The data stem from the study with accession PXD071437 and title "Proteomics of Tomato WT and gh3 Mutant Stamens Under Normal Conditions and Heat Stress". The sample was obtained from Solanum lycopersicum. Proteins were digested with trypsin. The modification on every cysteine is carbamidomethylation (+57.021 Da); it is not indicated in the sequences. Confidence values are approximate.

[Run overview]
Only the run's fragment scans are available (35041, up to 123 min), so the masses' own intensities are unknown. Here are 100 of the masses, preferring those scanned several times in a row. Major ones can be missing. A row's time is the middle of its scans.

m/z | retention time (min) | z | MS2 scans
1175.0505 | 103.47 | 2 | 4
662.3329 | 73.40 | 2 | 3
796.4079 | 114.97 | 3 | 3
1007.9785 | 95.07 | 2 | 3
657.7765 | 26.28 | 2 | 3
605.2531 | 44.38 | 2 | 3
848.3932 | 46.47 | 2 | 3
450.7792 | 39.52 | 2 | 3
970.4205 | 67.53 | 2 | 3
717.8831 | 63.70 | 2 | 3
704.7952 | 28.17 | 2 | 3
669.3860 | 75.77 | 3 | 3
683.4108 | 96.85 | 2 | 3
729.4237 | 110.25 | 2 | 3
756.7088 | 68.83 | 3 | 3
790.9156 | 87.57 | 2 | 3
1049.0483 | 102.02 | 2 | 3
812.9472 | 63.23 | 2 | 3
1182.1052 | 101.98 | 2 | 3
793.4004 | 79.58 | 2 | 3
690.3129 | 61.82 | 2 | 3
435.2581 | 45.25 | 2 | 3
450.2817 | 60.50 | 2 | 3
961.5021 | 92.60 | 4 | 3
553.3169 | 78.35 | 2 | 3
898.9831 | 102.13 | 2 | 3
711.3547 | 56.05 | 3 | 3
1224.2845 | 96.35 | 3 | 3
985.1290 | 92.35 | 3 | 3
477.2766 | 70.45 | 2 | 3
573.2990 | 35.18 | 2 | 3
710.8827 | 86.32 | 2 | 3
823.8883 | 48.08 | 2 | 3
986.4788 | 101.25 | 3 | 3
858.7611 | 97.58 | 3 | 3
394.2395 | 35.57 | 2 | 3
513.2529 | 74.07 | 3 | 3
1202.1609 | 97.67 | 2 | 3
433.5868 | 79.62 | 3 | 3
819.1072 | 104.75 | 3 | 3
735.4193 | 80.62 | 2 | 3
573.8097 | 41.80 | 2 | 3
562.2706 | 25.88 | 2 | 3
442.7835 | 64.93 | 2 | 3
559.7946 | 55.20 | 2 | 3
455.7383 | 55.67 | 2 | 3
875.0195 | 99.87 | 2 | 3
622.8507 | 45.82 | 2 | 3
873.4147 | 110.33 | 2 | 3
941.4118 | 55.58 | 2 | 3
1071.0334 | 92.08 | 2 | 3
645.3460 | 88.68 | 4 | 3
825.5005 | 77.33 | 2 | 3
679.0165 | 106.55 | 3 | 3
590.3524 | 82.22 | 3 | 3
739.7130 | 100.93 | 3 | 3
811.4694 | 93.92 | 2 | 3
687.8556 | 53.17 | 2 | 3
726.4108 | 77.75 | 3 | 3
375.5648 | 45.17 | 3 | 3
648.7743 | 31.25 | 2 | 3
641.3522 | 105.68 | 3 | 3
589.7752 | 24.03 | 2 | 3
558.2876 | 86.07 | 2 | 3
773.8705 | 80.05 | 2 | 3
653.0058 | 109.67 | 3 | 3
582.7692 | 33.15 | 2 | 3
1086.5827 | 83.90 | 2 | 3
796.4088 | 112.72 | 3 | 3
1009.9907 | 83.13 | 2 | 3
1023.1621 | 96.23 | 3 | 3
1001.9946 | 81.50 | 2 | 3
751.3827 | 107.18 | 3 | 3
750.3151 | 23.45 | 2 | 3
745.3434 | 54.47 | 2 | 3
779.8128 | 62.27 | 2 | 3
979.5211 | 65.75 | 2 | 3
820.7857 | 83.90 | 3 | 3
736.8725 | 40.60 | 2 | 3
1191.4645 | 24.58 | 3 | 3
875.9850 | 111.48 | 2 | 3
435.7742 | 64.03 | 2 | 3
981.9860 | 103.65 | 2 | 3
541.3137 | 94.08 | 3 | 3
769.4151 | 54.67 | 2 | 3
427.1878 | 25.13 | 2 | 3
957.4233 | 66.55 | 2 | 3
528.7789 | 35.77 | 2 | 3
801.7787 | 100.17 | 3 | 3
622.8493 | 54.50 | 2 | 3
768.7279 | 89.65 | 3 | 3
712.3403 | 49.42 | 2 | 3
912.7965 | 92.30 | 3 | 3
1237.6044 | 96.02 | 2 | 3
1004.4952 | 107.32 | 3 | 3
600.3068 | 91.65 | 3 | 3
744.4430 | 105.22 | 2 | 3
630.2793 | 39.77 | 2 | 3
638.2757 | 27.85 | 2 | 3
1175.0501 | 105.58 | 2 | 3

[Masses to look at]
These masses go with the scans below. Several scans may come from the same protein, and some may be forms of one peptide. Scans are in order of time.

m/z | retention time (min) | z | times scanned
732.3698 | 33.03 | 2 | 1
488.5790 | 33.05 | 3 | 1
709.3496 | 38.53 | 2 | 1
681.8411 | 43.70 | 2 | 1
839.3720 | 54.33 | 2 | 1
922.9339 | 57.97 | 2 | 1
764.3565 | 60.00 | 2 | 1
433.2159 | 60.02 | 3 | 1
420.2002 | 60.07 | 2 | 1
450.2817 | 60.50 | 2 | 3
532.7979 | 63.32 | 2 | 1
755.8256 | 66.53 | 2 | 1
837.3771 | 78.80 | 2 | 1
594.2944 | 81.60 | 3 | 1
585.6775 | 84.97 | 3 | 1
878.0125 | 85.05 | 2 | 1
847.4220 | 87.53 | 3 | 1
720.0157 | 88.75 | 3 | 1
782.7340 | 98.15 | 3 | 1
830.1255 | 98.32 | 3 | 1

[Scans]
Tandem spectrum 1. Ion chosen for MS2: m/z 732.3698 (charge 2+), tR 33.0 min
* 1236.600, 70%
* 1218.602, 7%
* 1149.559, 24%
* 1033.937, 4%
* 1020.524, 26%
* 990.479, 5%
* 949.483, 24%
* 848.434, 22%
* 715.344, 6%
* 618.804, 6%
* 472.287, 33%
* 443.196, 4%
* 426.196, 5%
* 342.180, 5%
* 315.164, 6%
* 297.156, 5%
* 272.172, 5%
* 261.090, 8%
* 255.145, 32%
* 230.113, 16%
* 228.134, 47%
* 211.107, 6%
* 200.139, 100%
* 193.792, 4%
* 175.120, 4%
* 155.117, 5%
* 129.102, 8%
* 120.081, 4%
Annotated peaks: 848.434 y7 | 949.483 y8 | 1020.524 y9 | 1149.559 y10 | 1236.600 y11 | 618.804 y11 2+ | 228.134 b2 | 315.164 b3 | 129.102 y1-H2O | 1218.602 y11-H2O | 211.107 b2-NH3 | 297.156 b3-H2O | 426.196 b4-H2O | 200.139 a2
Possible peptides:
1. NLSEATSEEDLKK, probability 90%
Protein: Polyadenylate-binding protein (LOC101258105, A0A3Q7FCR4)

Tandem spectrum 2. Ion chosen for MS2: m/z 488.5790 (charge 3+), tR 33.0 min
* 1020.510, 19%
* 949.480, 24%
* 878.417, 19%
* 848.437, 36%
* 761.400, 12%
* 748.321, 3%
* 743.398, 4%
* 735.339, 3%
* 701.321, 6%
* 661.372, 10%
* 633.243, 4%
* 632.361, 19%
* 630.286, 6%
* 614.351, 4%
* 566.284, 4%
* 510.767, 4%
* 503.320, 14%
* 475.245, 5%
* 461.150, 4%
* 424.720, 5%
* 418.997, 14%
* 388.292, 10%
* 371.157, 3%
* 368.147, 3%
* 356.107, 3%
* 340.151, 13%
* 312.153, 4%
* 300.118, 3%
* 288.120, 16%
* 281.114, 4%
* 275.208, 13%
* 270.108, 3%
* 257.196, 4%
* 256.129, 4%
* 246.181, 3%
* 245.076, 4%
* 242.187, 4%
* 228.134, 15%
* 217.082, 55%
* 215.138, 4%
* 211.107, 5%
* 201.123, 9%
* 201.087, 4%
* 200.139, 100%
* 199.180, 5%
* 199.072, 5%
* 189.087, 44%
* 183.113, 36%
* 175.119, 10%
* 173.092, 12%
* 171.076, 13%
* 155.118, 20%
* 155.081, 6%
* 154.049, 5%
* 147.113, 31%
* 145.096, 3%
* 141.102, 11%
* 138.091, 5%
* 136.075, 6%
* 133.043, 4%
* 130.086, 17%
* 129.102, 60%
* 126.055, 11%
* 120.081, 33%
The same neutral mass as scan 1, at another charge and at about the same time. Shared peaks include scan 1's b2, y7, y8 and y9.
Annotated peaks: 147.113 y1 | 275.208 y2 | 388.292 y3 | 503.320 y4 | 632.361 y5 | 761.400 y6 | 848.437 y7 | 424.720 y7 2+ | 949.480 y8 | 475.245 y8 2+ | 1020.510 y9 | 510.767 y9 2+ | 228.134 b2 | 129.102 y1-H2O | 130.086 y1-NH3 | 257.196 y2-H2O | 614.351 y5-H2O | 743.398 y6-H2O | 566.284 y10-H2O 2+ | 211.107 b2-NH3 | 200.139 a2 | 145.096 int AT-CO | 155.081 int AT-H2O | 171.076 int TS-H2O | 173.092 int AT | 183.113 int LS-H2O | 189.087 int TS | 199.072 int SE-H2O | 201.087 int EA | 201.123 int LS | 217.082 int SE | 242.187 int LK | 245.076 int ED | 270.108 int SEA-H2O | 288.120 int SEA | 461.150 int SEED
Possible peptides:
1. NLSEATSEEDLKK, probability 99%
Protein: Polyadenylate-binding protein (LOC101258105, A0A3Q7FCR4)

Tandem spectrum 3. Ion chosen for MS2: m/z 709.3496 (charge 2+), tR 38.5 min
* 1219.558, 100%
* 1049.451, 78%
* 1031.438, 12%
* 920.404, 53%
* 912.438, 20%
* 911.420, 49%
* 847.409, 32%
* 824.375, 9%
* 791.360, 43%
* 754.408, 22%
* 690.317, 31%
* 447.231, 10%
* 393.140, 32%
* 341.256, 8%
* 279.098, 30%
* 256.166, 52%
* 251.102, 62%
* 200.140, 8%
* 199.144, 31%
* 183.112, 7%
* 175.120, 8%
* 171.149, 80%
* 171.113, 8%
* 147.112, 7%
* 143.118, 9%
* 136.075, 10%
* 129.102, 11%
Annotated peaks: 175.120 y1 | 447.231 y4 | 690.317 y6 | 791.360 y7 | 920.404 y8 | 1049.451 y9 | 1219.558 y11 | 199.144 b2 | 256.166 b3 | 1031.438 y9-H2O | 171.149 a2 | 143.118 int GL-CO | 171.113 int GL
Possible peptides:
1. VVGLEETNEANSR, probability 99%
Protein: DNA replication licensing factor MCM5 (A0A097PJV1)

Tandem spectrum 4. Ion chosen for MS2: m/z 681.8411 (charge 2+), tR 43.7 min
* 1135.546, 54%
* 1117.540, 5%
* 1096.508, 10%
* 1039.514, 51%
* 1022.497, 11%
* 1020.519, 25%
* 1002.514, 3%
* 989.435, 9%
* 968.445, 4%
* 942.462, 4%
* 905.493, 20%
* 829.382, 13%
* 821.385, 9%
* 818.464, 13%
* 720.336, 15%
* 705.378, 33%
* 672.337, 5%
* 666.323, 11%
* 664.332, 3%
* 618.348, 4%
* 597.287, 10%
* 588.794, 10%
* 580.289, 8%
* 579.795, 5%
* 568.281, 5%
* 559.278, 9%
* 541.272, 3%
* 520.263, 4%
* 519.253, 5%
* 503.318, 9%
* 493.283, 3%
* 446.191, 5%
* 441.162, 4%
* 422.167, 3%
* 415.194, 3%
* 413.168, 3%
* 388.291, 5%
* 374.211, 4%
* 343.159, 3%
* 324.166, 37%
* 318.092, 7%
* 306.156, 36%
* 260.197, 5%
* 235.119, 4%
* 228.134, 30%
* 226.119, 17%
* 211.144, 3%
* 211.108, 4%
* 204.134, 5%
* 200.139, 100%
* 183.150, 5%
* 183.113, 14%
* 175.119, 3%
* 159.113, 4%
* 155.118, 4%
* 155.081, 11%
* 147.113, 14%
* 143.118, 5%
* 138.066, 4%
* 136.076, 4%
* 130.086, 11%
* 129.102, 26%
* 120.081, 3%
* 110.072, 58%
Annotated peaks: 147.113 y1 | 260.197 y2 | 388.291 y3 | 503.318 y4 | 618.348 y5 | 705.378 y6 | 818.464 y7 | 905.493 y8 | 1020.519 y9 | 1135.546 y10 | 568.281 y10 2+ | 228.134 b2 | 343.159 b3 | 129.102 y1-H2O | 130.086 y1-NH3 | 1002.514 y9-H2O | 1117.540 y10-H2O | 559.278 y10-H2O 2+ | 211.108 b2-NH3 | 441.162 b4-NH3 | 200.139 a2 | 318.092 int DDS | 446.191 int SDDK
Possible peptides:
1. NLDDSISDDKLK, probability 99%
Protein: Polyadenylate-binding protein (LOC101258105, A0A3Q7FCR4)

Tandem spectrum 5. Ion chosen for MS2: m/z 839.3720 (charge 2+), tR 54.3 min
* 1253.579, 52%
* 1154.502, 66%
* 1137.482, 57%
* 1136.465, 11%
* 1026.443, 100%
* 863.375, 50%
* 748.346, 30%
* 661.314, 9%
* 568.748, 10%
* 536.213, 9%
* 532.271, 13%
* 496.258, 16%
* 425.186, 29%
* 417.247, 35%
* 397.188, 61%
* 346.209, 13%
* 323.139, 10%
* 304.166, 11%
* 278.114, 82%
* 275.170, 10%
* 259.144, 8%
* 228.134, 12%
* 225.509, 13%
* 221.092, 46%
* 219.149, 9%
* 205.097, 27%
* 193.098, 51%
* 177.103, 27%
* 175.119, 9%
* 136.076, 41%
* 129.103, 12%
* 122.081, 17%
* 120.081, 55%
Annotated peaks: 275.170 y2 | 346.209 y3 | 417.247 y4 | 532.271 y5 | 661.314 y6 | 748.346 y7 | 863.375 y8 | 1026.443 y9 | 1154.502 y10 | 1253.579 y11 | 221.092 b2 | 278.114 b3 | 425.186 b4 | 129.103 y1-H2O | 1136.465 y10-H2O | 1137.482 y10-NH3 | 568.748 y10-H2O 2+ | 193.098 a2 | 397.188 a4 | 177.103 int GF-CO | 205.097 int GF | 228.134 int VQ | 304.166 int GFV | 120.081 immonium F | 136.076 immonium Y
Possible peptides:
1. GYGFVQYDSEDAAQK, probability 99%
Protein: Polyadenylate-binding protein (LOC101258105, A0A3Q7FCR4)

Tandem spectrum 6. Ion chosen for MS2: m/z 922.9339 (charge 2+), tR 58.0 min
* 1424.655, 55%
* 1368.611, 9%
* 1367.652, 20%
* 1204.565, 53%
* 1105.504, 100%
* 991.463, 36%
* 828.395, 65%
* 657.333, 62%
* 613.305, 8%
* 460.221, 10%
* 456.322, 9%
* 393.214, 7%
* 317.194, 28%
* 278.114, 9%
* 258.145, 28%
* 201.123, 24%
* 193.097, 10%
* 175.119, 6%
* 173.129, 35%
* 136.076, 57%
Annotated peaks: 175.119 y1 | 317.194 y3 | 657.333 y6 | 828.395 y8 | 991.463 y9 | 1105.504 y10 | 1204.565 y11 | 1424.655 y13 | 201.123 b2 | 258.145 b3 | 460.221 b5-H2O | 173.129 a2 | 278.114 int NY | 136.076 immonium Y
Possible peptides:
1. SLGYGYVNYGNPQDAAR, probability 99%
Protein: Polyadenylate-binding protein (LOC101258105, A0A3Q7FCR4)

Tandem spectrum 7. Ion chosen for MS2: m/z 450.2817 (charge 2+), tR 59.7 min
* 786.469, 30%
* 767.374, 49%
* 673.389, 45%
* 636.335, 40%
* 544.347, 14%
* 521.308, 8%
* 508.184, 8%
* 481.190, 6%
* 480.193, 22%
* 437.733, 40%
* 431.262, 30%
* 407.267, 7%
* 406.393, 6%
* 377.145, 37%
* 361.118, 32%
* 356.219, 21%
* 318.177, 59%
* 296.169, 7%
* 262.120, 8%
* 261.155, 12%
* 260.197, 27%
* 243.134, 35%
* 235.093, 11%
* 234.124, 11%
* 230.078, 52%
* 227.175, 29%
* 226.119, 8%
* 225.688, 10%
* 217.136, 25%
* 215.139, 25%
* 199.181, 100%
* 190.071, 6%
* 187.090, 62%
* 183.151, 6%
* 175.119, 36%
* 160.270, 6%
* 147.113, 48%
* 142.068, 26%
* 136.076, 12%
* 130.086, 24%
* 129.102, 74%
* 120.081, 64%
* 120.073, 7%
Annotated peaks: 147.113 y1 | 261.155 y2 | 318.177 y3 | 431.262 y4 | 544.347 y5 | 673.389 y6 | 786.469 y7 | 227.175 b2 | 356.219 b3 | 129.102 y1-H2O | 130.086 y1-NH3 | 199.181 a2
Possible peptides:
1. ILELIGNK, probability 99%
Protein: Uncharacterized protein (LOC101266265, A0A3Q7F2I5)
Likely also present: MMDNFLK/2 at m/z 449.71, with 260.197 y2 | 407.267 y3 | 521.308 y4 | 636.335 y5 | 767.374 y6

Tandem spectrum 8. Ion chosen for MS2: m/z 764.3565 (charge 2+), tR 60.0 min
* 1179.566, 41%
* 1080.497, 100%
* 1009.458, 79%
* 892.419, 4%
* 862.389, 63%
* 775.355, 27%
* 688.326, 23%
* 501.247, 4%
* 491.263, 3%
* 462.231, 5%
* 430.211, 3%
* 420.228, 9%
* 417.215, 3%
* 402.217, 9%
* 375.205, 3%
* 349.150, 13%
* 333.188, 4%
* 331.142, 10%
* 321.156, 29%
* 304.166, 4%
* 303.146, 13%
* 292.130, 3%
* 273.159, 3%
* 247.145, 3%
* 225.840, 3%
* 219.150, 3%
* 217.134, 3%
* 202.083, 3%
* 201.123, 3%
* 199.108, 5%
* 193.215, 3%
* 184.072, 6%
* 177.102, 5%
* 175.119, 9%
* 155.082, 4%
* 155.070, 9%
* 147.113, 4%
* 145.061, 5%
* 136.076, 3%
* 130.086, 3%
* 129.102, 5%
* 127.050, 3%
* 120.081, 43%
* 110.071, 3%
Annotated peaks: 175.119 y1 | 333.188 y3 | 462.231 y4 | 688.326 y6 | 775.355 y7 | 862.389 y8 | 1009.458 y9 | 1080.497 y10 | 1179.566 y11 | 145.061 b2 | 202.083 b3 | 349.150 b4 | 127.050 b2-H2O | 184.072 b3-H2O | 331.142 b4-H2O | 430.211 b5-H2O | 501.247 b6-H2O | 321.156 a4 | 219.150 int FV-CO | 247.145 int FV | 292.130 int SGF | 304.166 int GFV | 375.205 int GFVA | 120.081 immonium F
Possible peptides:
1. GSGFVAFSSPEEASR, probability 99%
Protein: Polyadenylate-binding protein (LOC101258105, A0A3Q7FCR4)

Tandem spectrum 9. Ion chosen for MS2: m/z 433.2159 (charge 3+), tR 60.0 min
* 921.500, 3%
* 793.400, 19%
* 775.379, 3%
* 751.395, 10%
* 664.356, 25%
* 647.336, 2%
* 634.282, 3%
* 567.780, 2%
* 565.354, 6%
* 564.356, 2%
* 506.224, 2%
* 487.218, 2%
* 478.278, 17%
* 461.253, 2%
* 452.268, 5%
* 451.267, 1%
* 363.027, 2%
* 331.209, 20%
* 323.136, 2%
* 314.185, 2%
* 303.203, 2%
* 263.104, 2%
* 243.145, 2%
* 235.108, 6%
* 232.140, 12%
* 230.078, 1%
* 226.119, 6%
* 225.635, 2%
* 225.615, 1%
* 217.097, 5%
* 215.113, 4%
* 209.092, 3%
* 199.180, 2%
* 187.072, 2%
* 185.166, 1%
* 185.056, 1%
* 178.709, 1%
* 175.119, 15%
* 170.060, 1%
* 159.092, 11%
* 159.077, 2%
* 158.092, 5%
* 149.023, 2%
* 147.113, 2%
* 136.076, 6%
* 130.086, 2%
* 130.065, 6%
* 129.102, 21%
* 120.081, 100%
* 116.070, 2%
Annotated peaks: 175.119 y1 | 232.140 y2 | 331.209 y3 | 478.278 y4 | 664.356 y5 | 793.400 y6 | 921.500 y7 | 461.253 y7 2+ | 263.104 b2 | 634.282 b5 | 158.092 y1-NH3 | 215.113 y2-NH3 | 314.185 y3-NH3 | 647.336 y5-NH3 | 775.379 y6-H2O | 235.108 a2 | 230.078 int DN | 243.145 int NK | 487.218 int DNKE | 120.081 immonium F | 159.092 immonium W
Possible peptides:
1. FDNKEWFVGR, probability 99%
Protein: Polyadenylate-binding protein (LOC101258105, A0A3Q7FCR4)

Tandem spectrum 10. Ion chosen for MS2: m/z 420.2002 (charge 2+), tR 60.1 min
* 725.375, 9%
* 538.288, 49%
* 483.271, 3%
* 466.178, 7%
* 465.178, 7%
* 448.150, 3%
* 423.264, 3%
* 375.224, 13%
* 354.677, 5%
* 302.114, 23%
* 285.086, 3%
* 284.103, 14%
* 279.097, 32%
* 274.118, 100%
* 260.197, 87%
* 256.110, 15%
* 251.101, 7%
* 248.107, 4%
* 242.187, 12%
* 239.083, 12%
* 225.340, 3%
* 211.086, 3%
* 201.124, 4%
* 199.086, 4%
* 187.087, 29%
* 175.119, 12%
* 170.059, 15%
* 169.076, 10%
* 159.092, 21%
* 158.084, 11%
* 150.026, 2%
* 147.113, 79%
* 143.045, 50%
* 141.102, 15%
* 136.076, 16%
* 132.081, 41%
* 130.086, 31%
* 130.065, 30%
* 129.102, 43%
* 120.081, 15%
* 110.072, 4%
Annotated peaks: nothing assigned
Possible peptides: unassigned

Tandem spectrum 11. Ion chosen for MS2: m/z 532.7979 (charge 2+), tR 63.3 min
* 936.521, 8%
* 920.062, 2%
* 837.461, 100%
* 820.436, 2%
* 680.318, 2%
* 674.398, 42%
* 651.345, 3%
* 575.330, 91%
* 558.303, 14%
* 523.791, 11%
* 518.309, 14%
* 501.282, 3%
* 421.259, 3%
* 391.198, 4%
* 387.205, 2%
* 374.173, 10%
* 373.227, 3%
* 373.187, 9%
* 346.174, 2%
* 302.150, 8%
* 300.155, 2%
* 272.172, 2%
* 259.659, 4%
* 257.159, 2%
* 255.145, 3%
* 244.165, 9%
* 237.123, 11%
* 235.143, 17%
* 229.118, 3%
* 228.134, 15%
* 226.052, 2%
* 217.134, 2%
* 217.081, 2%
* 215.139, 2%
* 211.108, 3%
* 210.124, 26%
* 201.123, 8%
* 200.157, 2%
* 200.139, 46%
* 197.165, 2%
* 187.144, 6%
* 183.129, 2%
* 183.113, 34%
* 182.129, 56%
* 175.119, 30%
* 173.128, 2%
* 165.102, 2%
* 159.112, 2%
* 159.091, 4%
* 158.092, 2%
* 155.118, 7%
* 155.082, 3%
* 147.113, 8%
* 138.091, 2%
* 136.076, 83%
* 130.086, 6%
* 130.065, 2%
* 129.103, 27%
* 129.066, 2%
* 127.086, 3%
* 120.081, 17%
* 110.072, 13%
Annotated peaks: 175.119 y1 | 421.259 y3 | 518.309 y4 | 259.659 y4 2+ | 575.330 y5 | 674.398 y6 | 837.461 y7 | 228.134 b2 | 391.198 b3 | 158.092 y1-NH3 | 257.159 y2-NH3 | 501.282 y4-NH3 | 558.303 y5-NH3 | 820.436 y7-NH3 | 210.124 b2-H2O | 211.108 b2-NH3 | 373.187 b3-H2O | 374.173 b3-NH3 | 200.139 a2 | 523.791 p-H2O 2+ | 127.086 int GP-CO | 155.082 int GP | 302.150 int GPF | 120.081 immonium F | 136.076 immonium Y
Possible peptides:
1. QVYVGPFVR, probability 99%
Protein: Polyadenylate-binding protein (LOC101258105, A0A3Q7FCR4)

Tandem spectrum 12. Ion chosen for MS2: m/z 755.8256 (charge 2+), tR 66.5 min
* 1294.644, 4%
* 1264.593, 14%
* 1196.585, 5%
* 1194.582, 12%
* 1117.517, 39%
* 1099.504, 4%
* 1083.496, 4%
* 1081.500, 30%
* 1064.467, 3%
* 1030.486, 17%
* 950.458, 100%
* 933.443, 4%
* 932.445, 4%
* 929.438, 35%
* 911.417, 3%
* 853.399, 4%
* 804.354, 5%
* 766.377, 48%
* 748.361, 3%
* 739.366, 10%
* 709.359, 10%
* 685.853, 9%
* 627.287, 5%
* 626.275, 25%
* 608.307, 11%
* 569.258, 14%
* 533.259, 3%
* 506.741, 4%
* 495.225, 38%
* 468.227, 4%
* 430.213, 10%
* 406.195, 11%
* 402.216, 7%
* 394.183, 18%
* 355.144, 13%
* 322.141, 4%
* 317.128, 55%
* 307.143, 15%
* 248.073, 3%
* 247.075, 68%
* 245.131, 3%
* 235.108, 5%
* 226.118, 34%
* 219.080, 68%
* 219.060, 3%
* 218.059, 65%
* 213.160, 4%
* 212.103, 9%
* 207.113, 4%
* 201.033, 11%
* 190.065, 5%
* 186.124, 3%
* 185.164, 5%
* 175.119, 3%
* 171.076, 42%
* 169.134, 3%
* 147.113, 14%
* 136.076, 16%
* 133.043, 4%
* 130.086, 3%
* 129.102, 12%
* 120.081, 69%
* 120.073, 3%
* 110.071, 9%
Annotated peaks: 147.113 y1 | 307.143 y2 | 495.225 y4 | 608.307 y5 | 709.359 y6 | 766.377 y7 | 929.438 y8 | 1030.486 y9 | 1117.517 y10 | 1264.593 y11 | 247.075 b2 | 129.102 y1-H2O | 130.086 y1-NH3 | 748.361 y7-H2O | 506.741 y9-H2O 2+ | 1099.504 y10-H2O | 219.080 a2 | 207.113 int FS-CO | 235.108 int FS | 322.141 int TYG | 120.081 immonium F | 133.043 immonium C(cam) | 136.076 immonium Y
Possible peptides:
1. DMFSTYGTITSCK, probability 90%
Protein: Polyadenylate-binding protein (LOC101258105, A0A3Q7FCR4)
Likely also present: GCVLMPNIGYGSDK/2 at m/z 755.86, with 218.059 b2 | 317.128 b3 | 406.195 y4 | 430.213 b4 | 569.258 y5 | 626.275 y6 | 739.366 y7 | 853.399 y8 | 950.458 y9 | 1081.500 y10 | 1194.582 y11

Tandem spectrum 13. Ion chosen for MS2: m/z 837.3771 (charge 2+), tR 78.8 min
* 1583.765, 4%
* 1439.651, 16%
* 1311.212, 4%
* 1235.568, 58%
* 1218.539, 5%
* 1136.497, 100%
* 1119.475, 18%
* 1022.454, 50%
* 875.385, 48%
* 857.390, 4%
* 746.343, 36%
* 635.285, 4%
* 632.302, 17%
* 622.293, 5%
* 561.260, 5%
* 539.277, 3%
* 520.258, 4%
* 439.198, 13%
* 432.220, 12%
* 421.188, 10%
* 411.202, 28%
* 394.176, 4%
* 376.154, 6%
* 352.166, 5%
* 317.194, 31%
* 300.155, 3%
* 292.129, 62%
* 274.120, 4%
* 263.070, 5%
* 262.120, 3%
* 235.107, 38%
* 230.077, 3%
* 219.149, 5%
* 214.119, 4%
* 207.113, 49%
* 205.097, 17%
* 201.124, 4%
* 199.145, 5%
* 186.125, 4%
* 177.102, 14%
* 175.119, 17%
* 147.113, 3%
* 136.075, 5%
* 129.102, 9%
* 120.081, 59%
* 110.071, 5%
Annotated peaks: 175.119 y1 | 317.194 y3 | 432.220 y4 | 561.260 y5 | 632.302 y6 | 746.343 y7 | 875.385 y8 | 1022.454 y9 | 1136.497 y10 | 1235.568 y11 | 1439.651 y13 | 235.107 b2 | 292.129 b3 | 439.198 b4 | 1119.475 y10-NH3 | 1218.539 y11-NH3 | 274.120 b3-H2O | 421.188 b4-H2O | 520.258 b5-H2O | 635.285 b6-NH3 | 207.113 a2 | 411.202 a4 | 177.102 int FG-CO | 186.125 int VN-CO | 205.097 int FG | 214.119 int VN | 262.120 int NF | 352.166 int FGF | 120.081 immonium F
Possible peptides:
1. SFGFVNFENAEDAAR, probability 90%
Protein: Polyadenylate-binding protein (LOC101258105, A0A3Q7FCR4)

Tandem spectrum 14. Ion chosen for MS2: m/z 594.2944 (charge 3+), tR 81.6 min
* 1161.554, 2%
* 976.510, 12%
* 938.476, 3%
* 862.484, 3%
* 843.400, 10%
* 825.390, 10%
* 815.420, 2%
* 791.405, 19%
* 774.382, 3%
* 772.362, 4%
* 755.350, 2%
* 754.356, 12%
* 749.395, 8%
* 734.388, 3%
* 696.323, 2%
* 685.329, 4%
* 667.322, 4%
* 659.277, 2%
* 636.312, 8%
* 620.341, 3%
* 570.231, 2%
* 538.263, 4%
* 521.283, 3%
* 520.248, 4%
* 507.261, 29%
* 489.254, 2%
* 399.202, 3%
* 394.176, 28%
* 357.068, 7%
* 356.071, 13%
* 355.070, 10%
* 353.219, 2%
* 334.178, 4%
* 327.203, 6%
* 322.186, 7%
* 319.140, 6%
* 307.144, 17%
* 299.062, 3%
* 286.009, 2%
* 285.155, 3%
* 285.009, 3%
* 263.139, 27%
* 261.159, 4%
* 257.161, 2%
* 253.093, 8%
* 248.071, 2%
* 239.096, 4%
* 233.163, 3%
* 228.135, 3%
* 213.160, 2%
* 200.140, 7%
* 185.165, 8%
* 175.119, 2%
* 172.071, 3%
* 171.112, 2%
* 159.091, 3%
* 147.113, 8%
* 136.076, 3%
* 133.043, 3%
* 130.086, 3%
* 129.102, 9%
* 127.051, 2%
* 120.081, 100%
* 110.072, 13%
Annotated peaks: 147.113 y1 | 307.144 y2 | 394.176 y3 | 507.261 y4 | 620.341 y5 | 734.388 y6 | 791.405 y7 | 938.476 y8 | 322.186 b3 | 538.263 b5 | 685.329 b6 | 772.362 b7 | 843.400 b8 | 129.102 y1-H2O | 130.086 y1-NH3 | 489.254 y4-H2O | 774.382 y7-NH3 | 520.248 b5-H2O | 667.322 b6-H2O | 754.356 b7-H2O | 825.390 b8-H2O | 172.071 int GN | 200.140 int NI-CO | 228.135 int NI | 248.071 int SC | 253.093 int HD | 285.155 int GNI | 319.140 int FGN | 110.072 immonium H | 120.081 immonium F | 133.043 immonium C(cam)
Possible peptides:
1. ALHDTFSAFGNILSCK, probability 99%
Protein: Polyadenylate-binding protein (LOC101258105, A0A3Q7FCR4)

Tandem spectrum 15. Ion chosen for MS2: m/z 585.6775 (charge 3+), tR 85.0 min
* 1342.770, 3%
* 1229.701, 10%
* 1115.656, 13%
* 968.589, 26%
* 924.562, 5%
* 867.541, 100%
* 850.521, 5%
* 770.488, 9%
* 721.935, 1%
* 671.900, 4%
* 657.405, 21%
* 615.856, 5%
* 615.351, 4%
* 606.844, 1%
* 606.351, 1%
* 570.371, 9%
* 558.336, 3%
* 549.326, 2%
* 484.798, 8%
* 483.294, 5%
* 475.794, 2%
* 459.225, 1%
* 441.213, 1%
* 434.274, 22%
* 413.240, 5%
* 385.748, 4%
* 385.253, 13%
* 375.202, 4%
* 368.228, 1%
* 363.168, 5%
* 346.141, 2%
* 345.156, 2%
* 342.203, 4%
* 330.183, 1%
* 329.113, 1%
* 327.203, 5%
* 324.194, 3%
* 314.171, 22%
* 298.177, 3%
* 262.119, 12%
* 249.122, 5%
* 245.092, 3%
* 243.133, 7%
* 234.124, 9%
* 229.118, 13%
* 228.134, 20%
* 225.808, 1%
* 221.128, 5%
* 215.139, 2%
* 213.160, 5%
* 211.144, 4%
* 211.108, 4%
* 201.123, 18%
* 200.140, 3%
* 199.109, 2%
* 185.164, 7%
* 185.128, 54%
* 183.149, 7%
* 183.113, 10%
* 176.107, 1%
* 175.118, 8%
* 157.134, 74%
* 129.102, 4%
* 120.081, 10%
Annotated peaks: 175.118 y1 | 385.253 y3 | 570.371 y5 | 657.405 y6 | 770.488 y7 | 385.748 y7 2+ | 867.541 y8 | 434.274 y8 2+ | 968.589 y9 | 484.798 y9 2+ | 1115.656 y10 | 558.336 y10 2+ | 1229.701 y11 | 615.351 y11 2+ | 671.900 y12 2+ | 185.128 b2 | 314.171 b3 | 413.240 b4 | 368.228 y3-NH3 | 850.521 y8-NH3 | 475.794 y9-H2O 2+ | 549.326 y10-H2O 2+ | 606.351 y11-H2O 2+ | 606.844 y11-NH3 2+ | 157.134 a2 | 183.113 int LS-H2O | 183.149 int PL-CO | 185.164 int VL-CO | 199.109 int TP | 200.140 int LN-CO | 201.123 int LS | 211.108 int EV-H2O | 211.144 int PL | 213.160 int VL | 215.139 int LE-CO | 221.128 int FT-CO | 228.134 int LN | 229.118 int EV | 234.124 int NF-CO | 243.133 int LE | 249.122 int FT | 262.119 int NF | 298.177 int PLS | 324.194 int LEV-H2O | 327.203 int VLN | 342.203 int LEV | 345.156 int NFT-H2O | 363.168 int NFT | 375.202 int LNF | 483.294 int PLSGK | 120.081 immonium F | 615.856 y11 2+ M+1
Possible peptides:
1. ALEVLNFTPLSGKPIR, probability 99%
Protein: Polyadenylate-binding protein (LOC101258105, A0A3Q7FCR4)

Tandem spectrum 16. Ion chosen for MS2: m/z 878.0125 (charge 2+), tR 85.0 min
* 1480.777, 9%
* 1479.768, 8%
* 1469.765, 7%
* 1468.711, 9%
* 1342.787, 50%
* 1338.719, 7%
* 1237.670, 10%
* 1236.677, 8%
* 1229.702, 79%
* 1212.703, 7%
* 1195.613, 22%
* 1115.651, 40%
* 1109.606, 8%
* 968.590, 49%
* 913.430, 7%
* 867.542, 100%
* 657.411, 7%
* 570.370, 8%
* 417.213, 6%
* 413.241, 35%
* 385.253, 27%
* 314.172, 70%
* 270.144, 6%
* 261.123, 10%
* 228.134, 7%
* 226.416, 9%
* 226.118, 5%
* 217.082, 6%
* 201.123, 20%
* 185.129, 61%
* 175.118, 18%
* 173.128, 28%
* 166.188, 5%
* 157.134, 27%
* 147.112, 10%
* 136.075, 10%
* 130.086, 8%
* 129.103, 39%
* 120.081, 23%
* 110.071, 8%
The same neutral mass as scan 15, in a different charge state and at about the same time. Recurring here: that scan's y1, y3, y5, y6, y8, y9, y10 and y11.
Annotated peaks: 175.118 y1 | 385.253 y3 | 570.370 y5 | 657.411 y6 | 867.542 y8 | 968.590 y9 | 1115.651 y10 | 1229.702 y11 | 1342.787 y12 | 185.129 b2 | 314.172 b3 | 413.241 b4 | 157.134 a2 | 173.128 int LS-CO | 201.123 int LS | 228.134 int LN | 120.081 immonium F
Possible peptides:
1. ALEVLNFTPLSGKPIR, probability 99%
Protein: Polyadenylate-binding protein (LOC101258105, A0A3Q7FCR4)

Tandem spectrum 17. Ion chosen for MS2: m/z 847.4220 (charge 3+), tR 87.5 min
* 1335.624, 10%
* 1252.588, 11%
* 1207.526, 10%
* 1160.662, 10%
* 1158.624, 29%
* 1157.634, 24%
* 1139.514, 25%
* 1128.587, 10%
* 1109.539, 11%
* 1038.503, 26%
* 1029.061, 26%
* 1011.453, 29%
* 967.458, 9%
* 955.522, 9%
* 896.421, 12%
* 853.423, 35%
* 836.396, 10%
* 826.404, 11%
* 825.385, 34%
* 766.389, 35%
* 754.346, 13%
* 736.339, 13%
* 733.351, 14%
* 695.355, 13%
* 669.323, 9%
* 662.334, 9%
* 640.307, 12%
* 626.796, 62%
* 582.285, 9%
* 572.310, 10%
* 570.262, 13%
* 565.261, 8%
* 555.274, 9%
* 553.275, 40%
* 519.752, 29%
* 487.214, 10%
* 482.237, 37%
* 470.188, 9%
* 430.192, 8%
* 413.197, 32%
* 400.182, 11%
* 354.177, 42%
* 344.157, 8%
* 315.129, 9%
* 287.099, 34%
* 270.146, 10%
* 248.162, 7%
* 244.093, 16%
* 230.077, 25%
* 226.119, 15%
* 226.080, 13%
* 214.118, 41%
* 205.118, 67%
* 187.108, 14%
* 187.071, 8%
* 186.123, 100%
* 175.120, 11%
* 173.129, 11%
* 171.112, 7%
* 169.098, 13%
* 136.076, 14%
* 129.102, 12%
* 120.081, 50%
Annotated peaks: 205.118 y2 | 214.118 b2 | 695.355 b6 | 766.389 b7 | 853.423 b8 | 967.458 b9 | 1038.503 b10 | 1109.539 b11 | 187.108 y2-H2O | 836.396 b8-NH3 | 1207.526 b12-NH3 | 1335.624 b13-NH3 | 186.123 a2 | 287.099 int NDG | 315.129 int ADQ | 344.157 int ASNA | 354.177 int PQQ | 400.182 int LNDG | 430.192 int SLND | 482.237 int PQQQ | 553.275 int PQQQA | 640.307 int PQQQAS
Possible peptides:
1. NVPQQQASNAADQLASLSLNDGLVS, probability 90%
Protein: Polyadenylate-binding protein (LOC101258105, A0A3Q7FCR4)

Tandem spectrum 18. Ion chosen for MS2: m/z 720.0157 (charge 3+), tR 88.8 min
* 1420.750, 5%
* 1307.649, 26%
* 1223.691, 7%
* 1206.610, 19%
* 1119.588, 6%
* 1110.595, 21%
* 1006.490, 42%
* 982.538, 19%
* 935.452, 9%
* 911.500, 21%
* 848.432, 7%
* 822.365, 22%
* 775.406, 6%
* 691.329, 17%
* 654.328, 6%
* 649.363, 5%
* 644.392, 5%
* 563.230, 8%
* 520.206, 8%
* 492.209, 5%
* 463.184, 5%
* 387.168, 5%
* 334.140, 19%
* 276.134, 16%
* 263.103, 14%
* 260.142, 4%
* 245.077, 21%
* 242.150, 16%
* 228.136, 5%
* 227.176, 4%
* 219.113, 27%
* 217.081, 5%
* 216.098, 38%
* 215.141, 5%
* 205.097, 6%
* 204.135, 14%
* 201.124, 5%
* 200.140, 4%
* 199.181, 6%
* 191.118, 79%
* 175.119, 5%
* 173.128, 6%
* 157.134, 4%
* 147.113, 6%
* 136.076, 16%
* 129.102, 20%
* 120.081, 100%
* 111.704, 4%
Annotated peaks: 147.113 y1 | 204.135 y2 | 563.230 y5 | 691.329 y6 | 822.365 y7 | 935.452 y8 | 1006.490 y9 | 1119.588 y10 | 1206.610 y11 | 1307.649 y12 | 654.328 y12 2+ | 1420.750 y13 | 848.432 y16 2+ | 219.113 b2 | 334.140 b3 | 463.184 b4 | 129.102 y1-H2O | 191.118 a2 | 173.128 int SI-CO | 201.124 int SI | 205.097 int FG | 215.141 int IT | 217.081 int DE-CO | 242.150 int GAI | 245.077 int DE | 260.142 int MK | 263.103 int FD | 276.134 int FGA | 120.081 immonium F
Possible peptides:
1. AFDEFGAITSIAIMKDEDGK, probability 99%
Protein: Polyadenylate-binding protein (LOC101258105, A0A3Q7FCR4)

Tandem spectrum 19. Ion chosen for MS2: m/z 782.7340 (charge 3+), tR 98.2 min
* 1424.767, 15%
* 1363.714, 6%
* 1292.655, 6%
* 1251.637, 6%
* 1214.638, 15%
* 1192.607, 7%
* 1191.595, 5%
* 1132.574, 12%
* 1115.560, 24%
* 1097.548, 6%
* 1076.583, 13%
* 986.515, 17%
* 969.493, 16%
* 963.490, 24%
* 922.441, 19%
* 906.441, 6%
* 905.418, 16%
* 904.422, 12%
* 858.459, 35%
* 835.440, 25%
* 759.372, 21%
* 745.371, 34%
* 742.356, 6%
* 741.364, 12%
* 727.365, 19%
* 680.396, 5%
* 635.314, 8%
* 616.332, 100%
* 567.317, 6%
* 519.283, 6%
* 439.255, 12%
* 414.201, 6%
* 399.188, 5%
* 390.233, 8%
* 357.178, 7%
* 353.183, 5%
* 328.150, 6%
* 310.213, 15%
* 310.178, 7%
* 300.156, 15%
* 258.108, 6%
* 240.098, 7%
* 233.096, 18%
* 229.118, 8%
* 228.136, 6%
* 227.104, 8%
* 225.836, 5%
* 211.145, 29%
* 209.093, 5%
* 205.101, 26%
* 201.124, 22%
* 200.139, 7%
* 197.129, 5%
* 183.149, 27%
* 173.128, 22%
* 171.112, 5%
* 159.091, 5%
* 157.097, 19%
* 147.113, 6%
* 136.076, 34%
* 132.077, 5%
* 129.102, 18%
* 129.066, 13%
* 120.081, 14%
Annotated peaks: 147.113 y1 | 390.233 y4 | 519.283 y5 | 616.332 y6 | 745.371 y7 | 858.459 y8 | 986.515 y9 | 1115.560 y10 | 1214.638 y11 | 1424.767 y13 | 233.096 b2 | 759.372 b7 | 922.441 b8 | 1132.574 b10 | 129.102 y1-H2O | 200.139 y2-H2O | 201.124 y2-NH3 | 300.156 y6-NH3 2+ | 727.365 y7-H2O | 969.493 y9-NH3 | 1097.548 y10-H2O | 963.490 y17-H2O 2+ | 741.364 b7-H2O | 904.422 b8-H2O | 905.418 b8-NH3 | 205.101 a2 | 171.112 int LG | 183.149 int PL-CO | 209.093 int EP-H2O | 211.145 int PL | 227.104 int EP | 228.136 int NL | 229.118 int VE | 240.098 int EQ-H2O | 258.108 int EQ | 310.213 int PLV | 328.150 int PET | 357.178 int ENL | 399.188 int PETA | 414.201 int LGEN | 439.255 int PLVE | 567.317 int PLVEQ | 680.396 int PLVEQL | 136.076 immonium Y
Possible peptides:
1. TMLGENLYPLVEQLEPETAAK, probability 99%
Protein: Polyadenylate-binding protein (LOC101258105, A0A3Q7FCR4)

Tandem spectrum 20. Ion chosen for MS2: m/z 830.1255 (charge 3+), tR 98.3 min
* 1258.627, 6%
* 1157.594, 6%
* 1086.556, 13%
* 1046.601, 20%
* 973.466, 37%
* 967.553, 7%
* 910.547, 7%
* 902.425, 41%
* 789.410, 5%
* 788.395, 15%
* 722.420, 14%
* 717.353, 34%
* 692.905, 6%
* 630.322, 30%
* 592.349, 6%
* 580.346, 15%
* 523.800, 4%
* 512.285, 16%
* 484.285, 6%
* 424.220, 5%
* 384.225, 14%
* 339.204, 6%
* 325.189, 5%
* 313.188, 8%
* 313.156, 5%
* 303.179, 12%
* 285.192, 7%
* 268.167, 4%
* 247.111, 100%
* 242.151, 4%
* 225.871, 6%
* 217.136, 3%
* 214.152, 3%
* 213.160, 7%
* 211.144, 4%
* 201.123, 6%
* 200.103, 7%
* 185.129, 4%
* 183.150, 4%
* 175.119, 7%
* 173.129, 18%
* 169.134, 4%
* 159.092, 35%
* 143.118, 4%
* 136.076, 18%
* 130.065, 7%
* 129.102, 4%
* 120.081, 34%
Annotated peaks: 175.119 y1 | 303.179 y2 | 630.322 y5 | 717.353 y6 | 788.395 y7 | 902.425 y8 | 973.466 y9 | 1086.556 y10 | 1157.594 y11 | 1258.627 y12 | 200.103 b3 | 313.188 b4 | 384.225 b5 | 512.285 b6 | 722.420 b8 | 1046.601 b12 | 285.192 a4 | 484.285 a6 | 183.150 int PI-CO | 185.129 int IA | 211.144 int PI | 242.151 int AGI | 325.189 int PVGA | 339.204 int QPI
Possible peptides:
1. AAGIAQPIPVGALATALANASPTEQR, probability 99%
Protein: Polyadenylate-binding protein (LOC101258105, A0A3Q7FCR4)

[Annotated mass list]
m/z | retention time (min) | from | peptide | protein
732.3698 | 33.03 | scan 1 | NLSEATSEEDLKK | Polyadenylate-binding protein (A0A3Q7FCR4)
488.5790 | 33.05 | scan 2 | NLSEATSEEDLKK | Polyadenylate-binding protein (A0A3Q7FCR4)
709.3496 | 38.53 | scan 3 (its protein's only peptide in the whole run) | VVGLEETNEANSR | DNA replication licensing factor MCM5 (A0A097PJV1) (rests on one peptide)
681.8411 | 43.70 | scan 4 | NLDDSISDDKLK | Polyadenylate-binding protein (A0A3Q7FCR4)
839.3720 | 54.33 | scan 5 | GYGFVQYDSEDAAQK | Polyadenylate-binding protein (A0A3Q7FCR4)
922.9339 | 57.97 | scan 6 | SLGYGYVNYGNPQDAAR | Polyadenylate-binding protein (A0A3Q7FCR4)
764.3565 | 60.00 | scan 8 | GSGFVAFSSPEEASR | Polyadenylate-binding protein (A0A3Q7FCR4)
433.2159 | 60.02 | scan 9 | FDNKEWFVGR | Polyadenylate-binding protein (A0A3Q7FCR4)
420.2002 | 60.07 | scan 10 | unassigned | -
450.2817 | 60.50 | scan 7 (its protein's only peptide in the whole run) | ILELIGNK | Uncharacterized protein (A0A3Q7F2I5) (rests on one peptide)
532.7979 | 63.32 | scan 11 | QVYVGPFVR | Polyadenylate-binding protein (A0A3Q7FCR4)
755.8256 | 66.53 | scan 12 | DMFSTYGTITSCK | Polyadenylate-binding protein (A0A3Q7FCR4)
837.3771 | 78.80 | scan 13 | SFGFVNFENAEDAAR | Polyadenylate-binding protein (A0A3Q7FCR4)
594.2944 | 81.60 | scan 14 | ALHDTFSAFGNILSCK | Polyadenylate-binding protein (A0A3Q7FCR4)
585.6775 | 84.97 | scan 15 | ALEVLNFTPLSGKPIR | Polyadenylate-binding protein (A0A3Q7FCR4)
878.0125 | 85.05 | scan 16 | ALEVLNFTPLSGKPIR | Polyadenylate-binding protein (A0A3Q7FCR4)
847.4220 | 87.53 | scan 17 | NVPQQQASNAADQLASLSLNDGLVS | Polyadenylate-binding protein (A0A3Q7FCR4)
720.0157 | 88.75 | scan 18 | AFDEFGAITSIAIMKDEDGK | Polyadenylate-binding protein (A0A3Q7FCR4)
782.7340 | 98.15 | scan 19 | TMLGENLYPLVEQLEPETAAK | Polyadenylate-binding protein (A0A3Q7FCR4)
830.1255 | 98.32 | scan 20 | AAGIAQPIPVGALATALANASPTEQR | Polyadenylate-binding protein (A0A3Q7FCR4)

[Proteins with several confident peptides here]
- Scans 1, 2, 4, 5, 6, 8, 9, 11, 12, 13, 14, 15, 16, 17, 18, 19 and 20: 15 peptides of Polyadenylate-binding protein (LOC101258105, A0A3Q7FCR4). These scans cover residues 61-93, 124-139, 150-164, 178-186, 206-238, 241-255, 265-274, 309-333, 344-358, 537-583 and 619-643 of its 643 residues.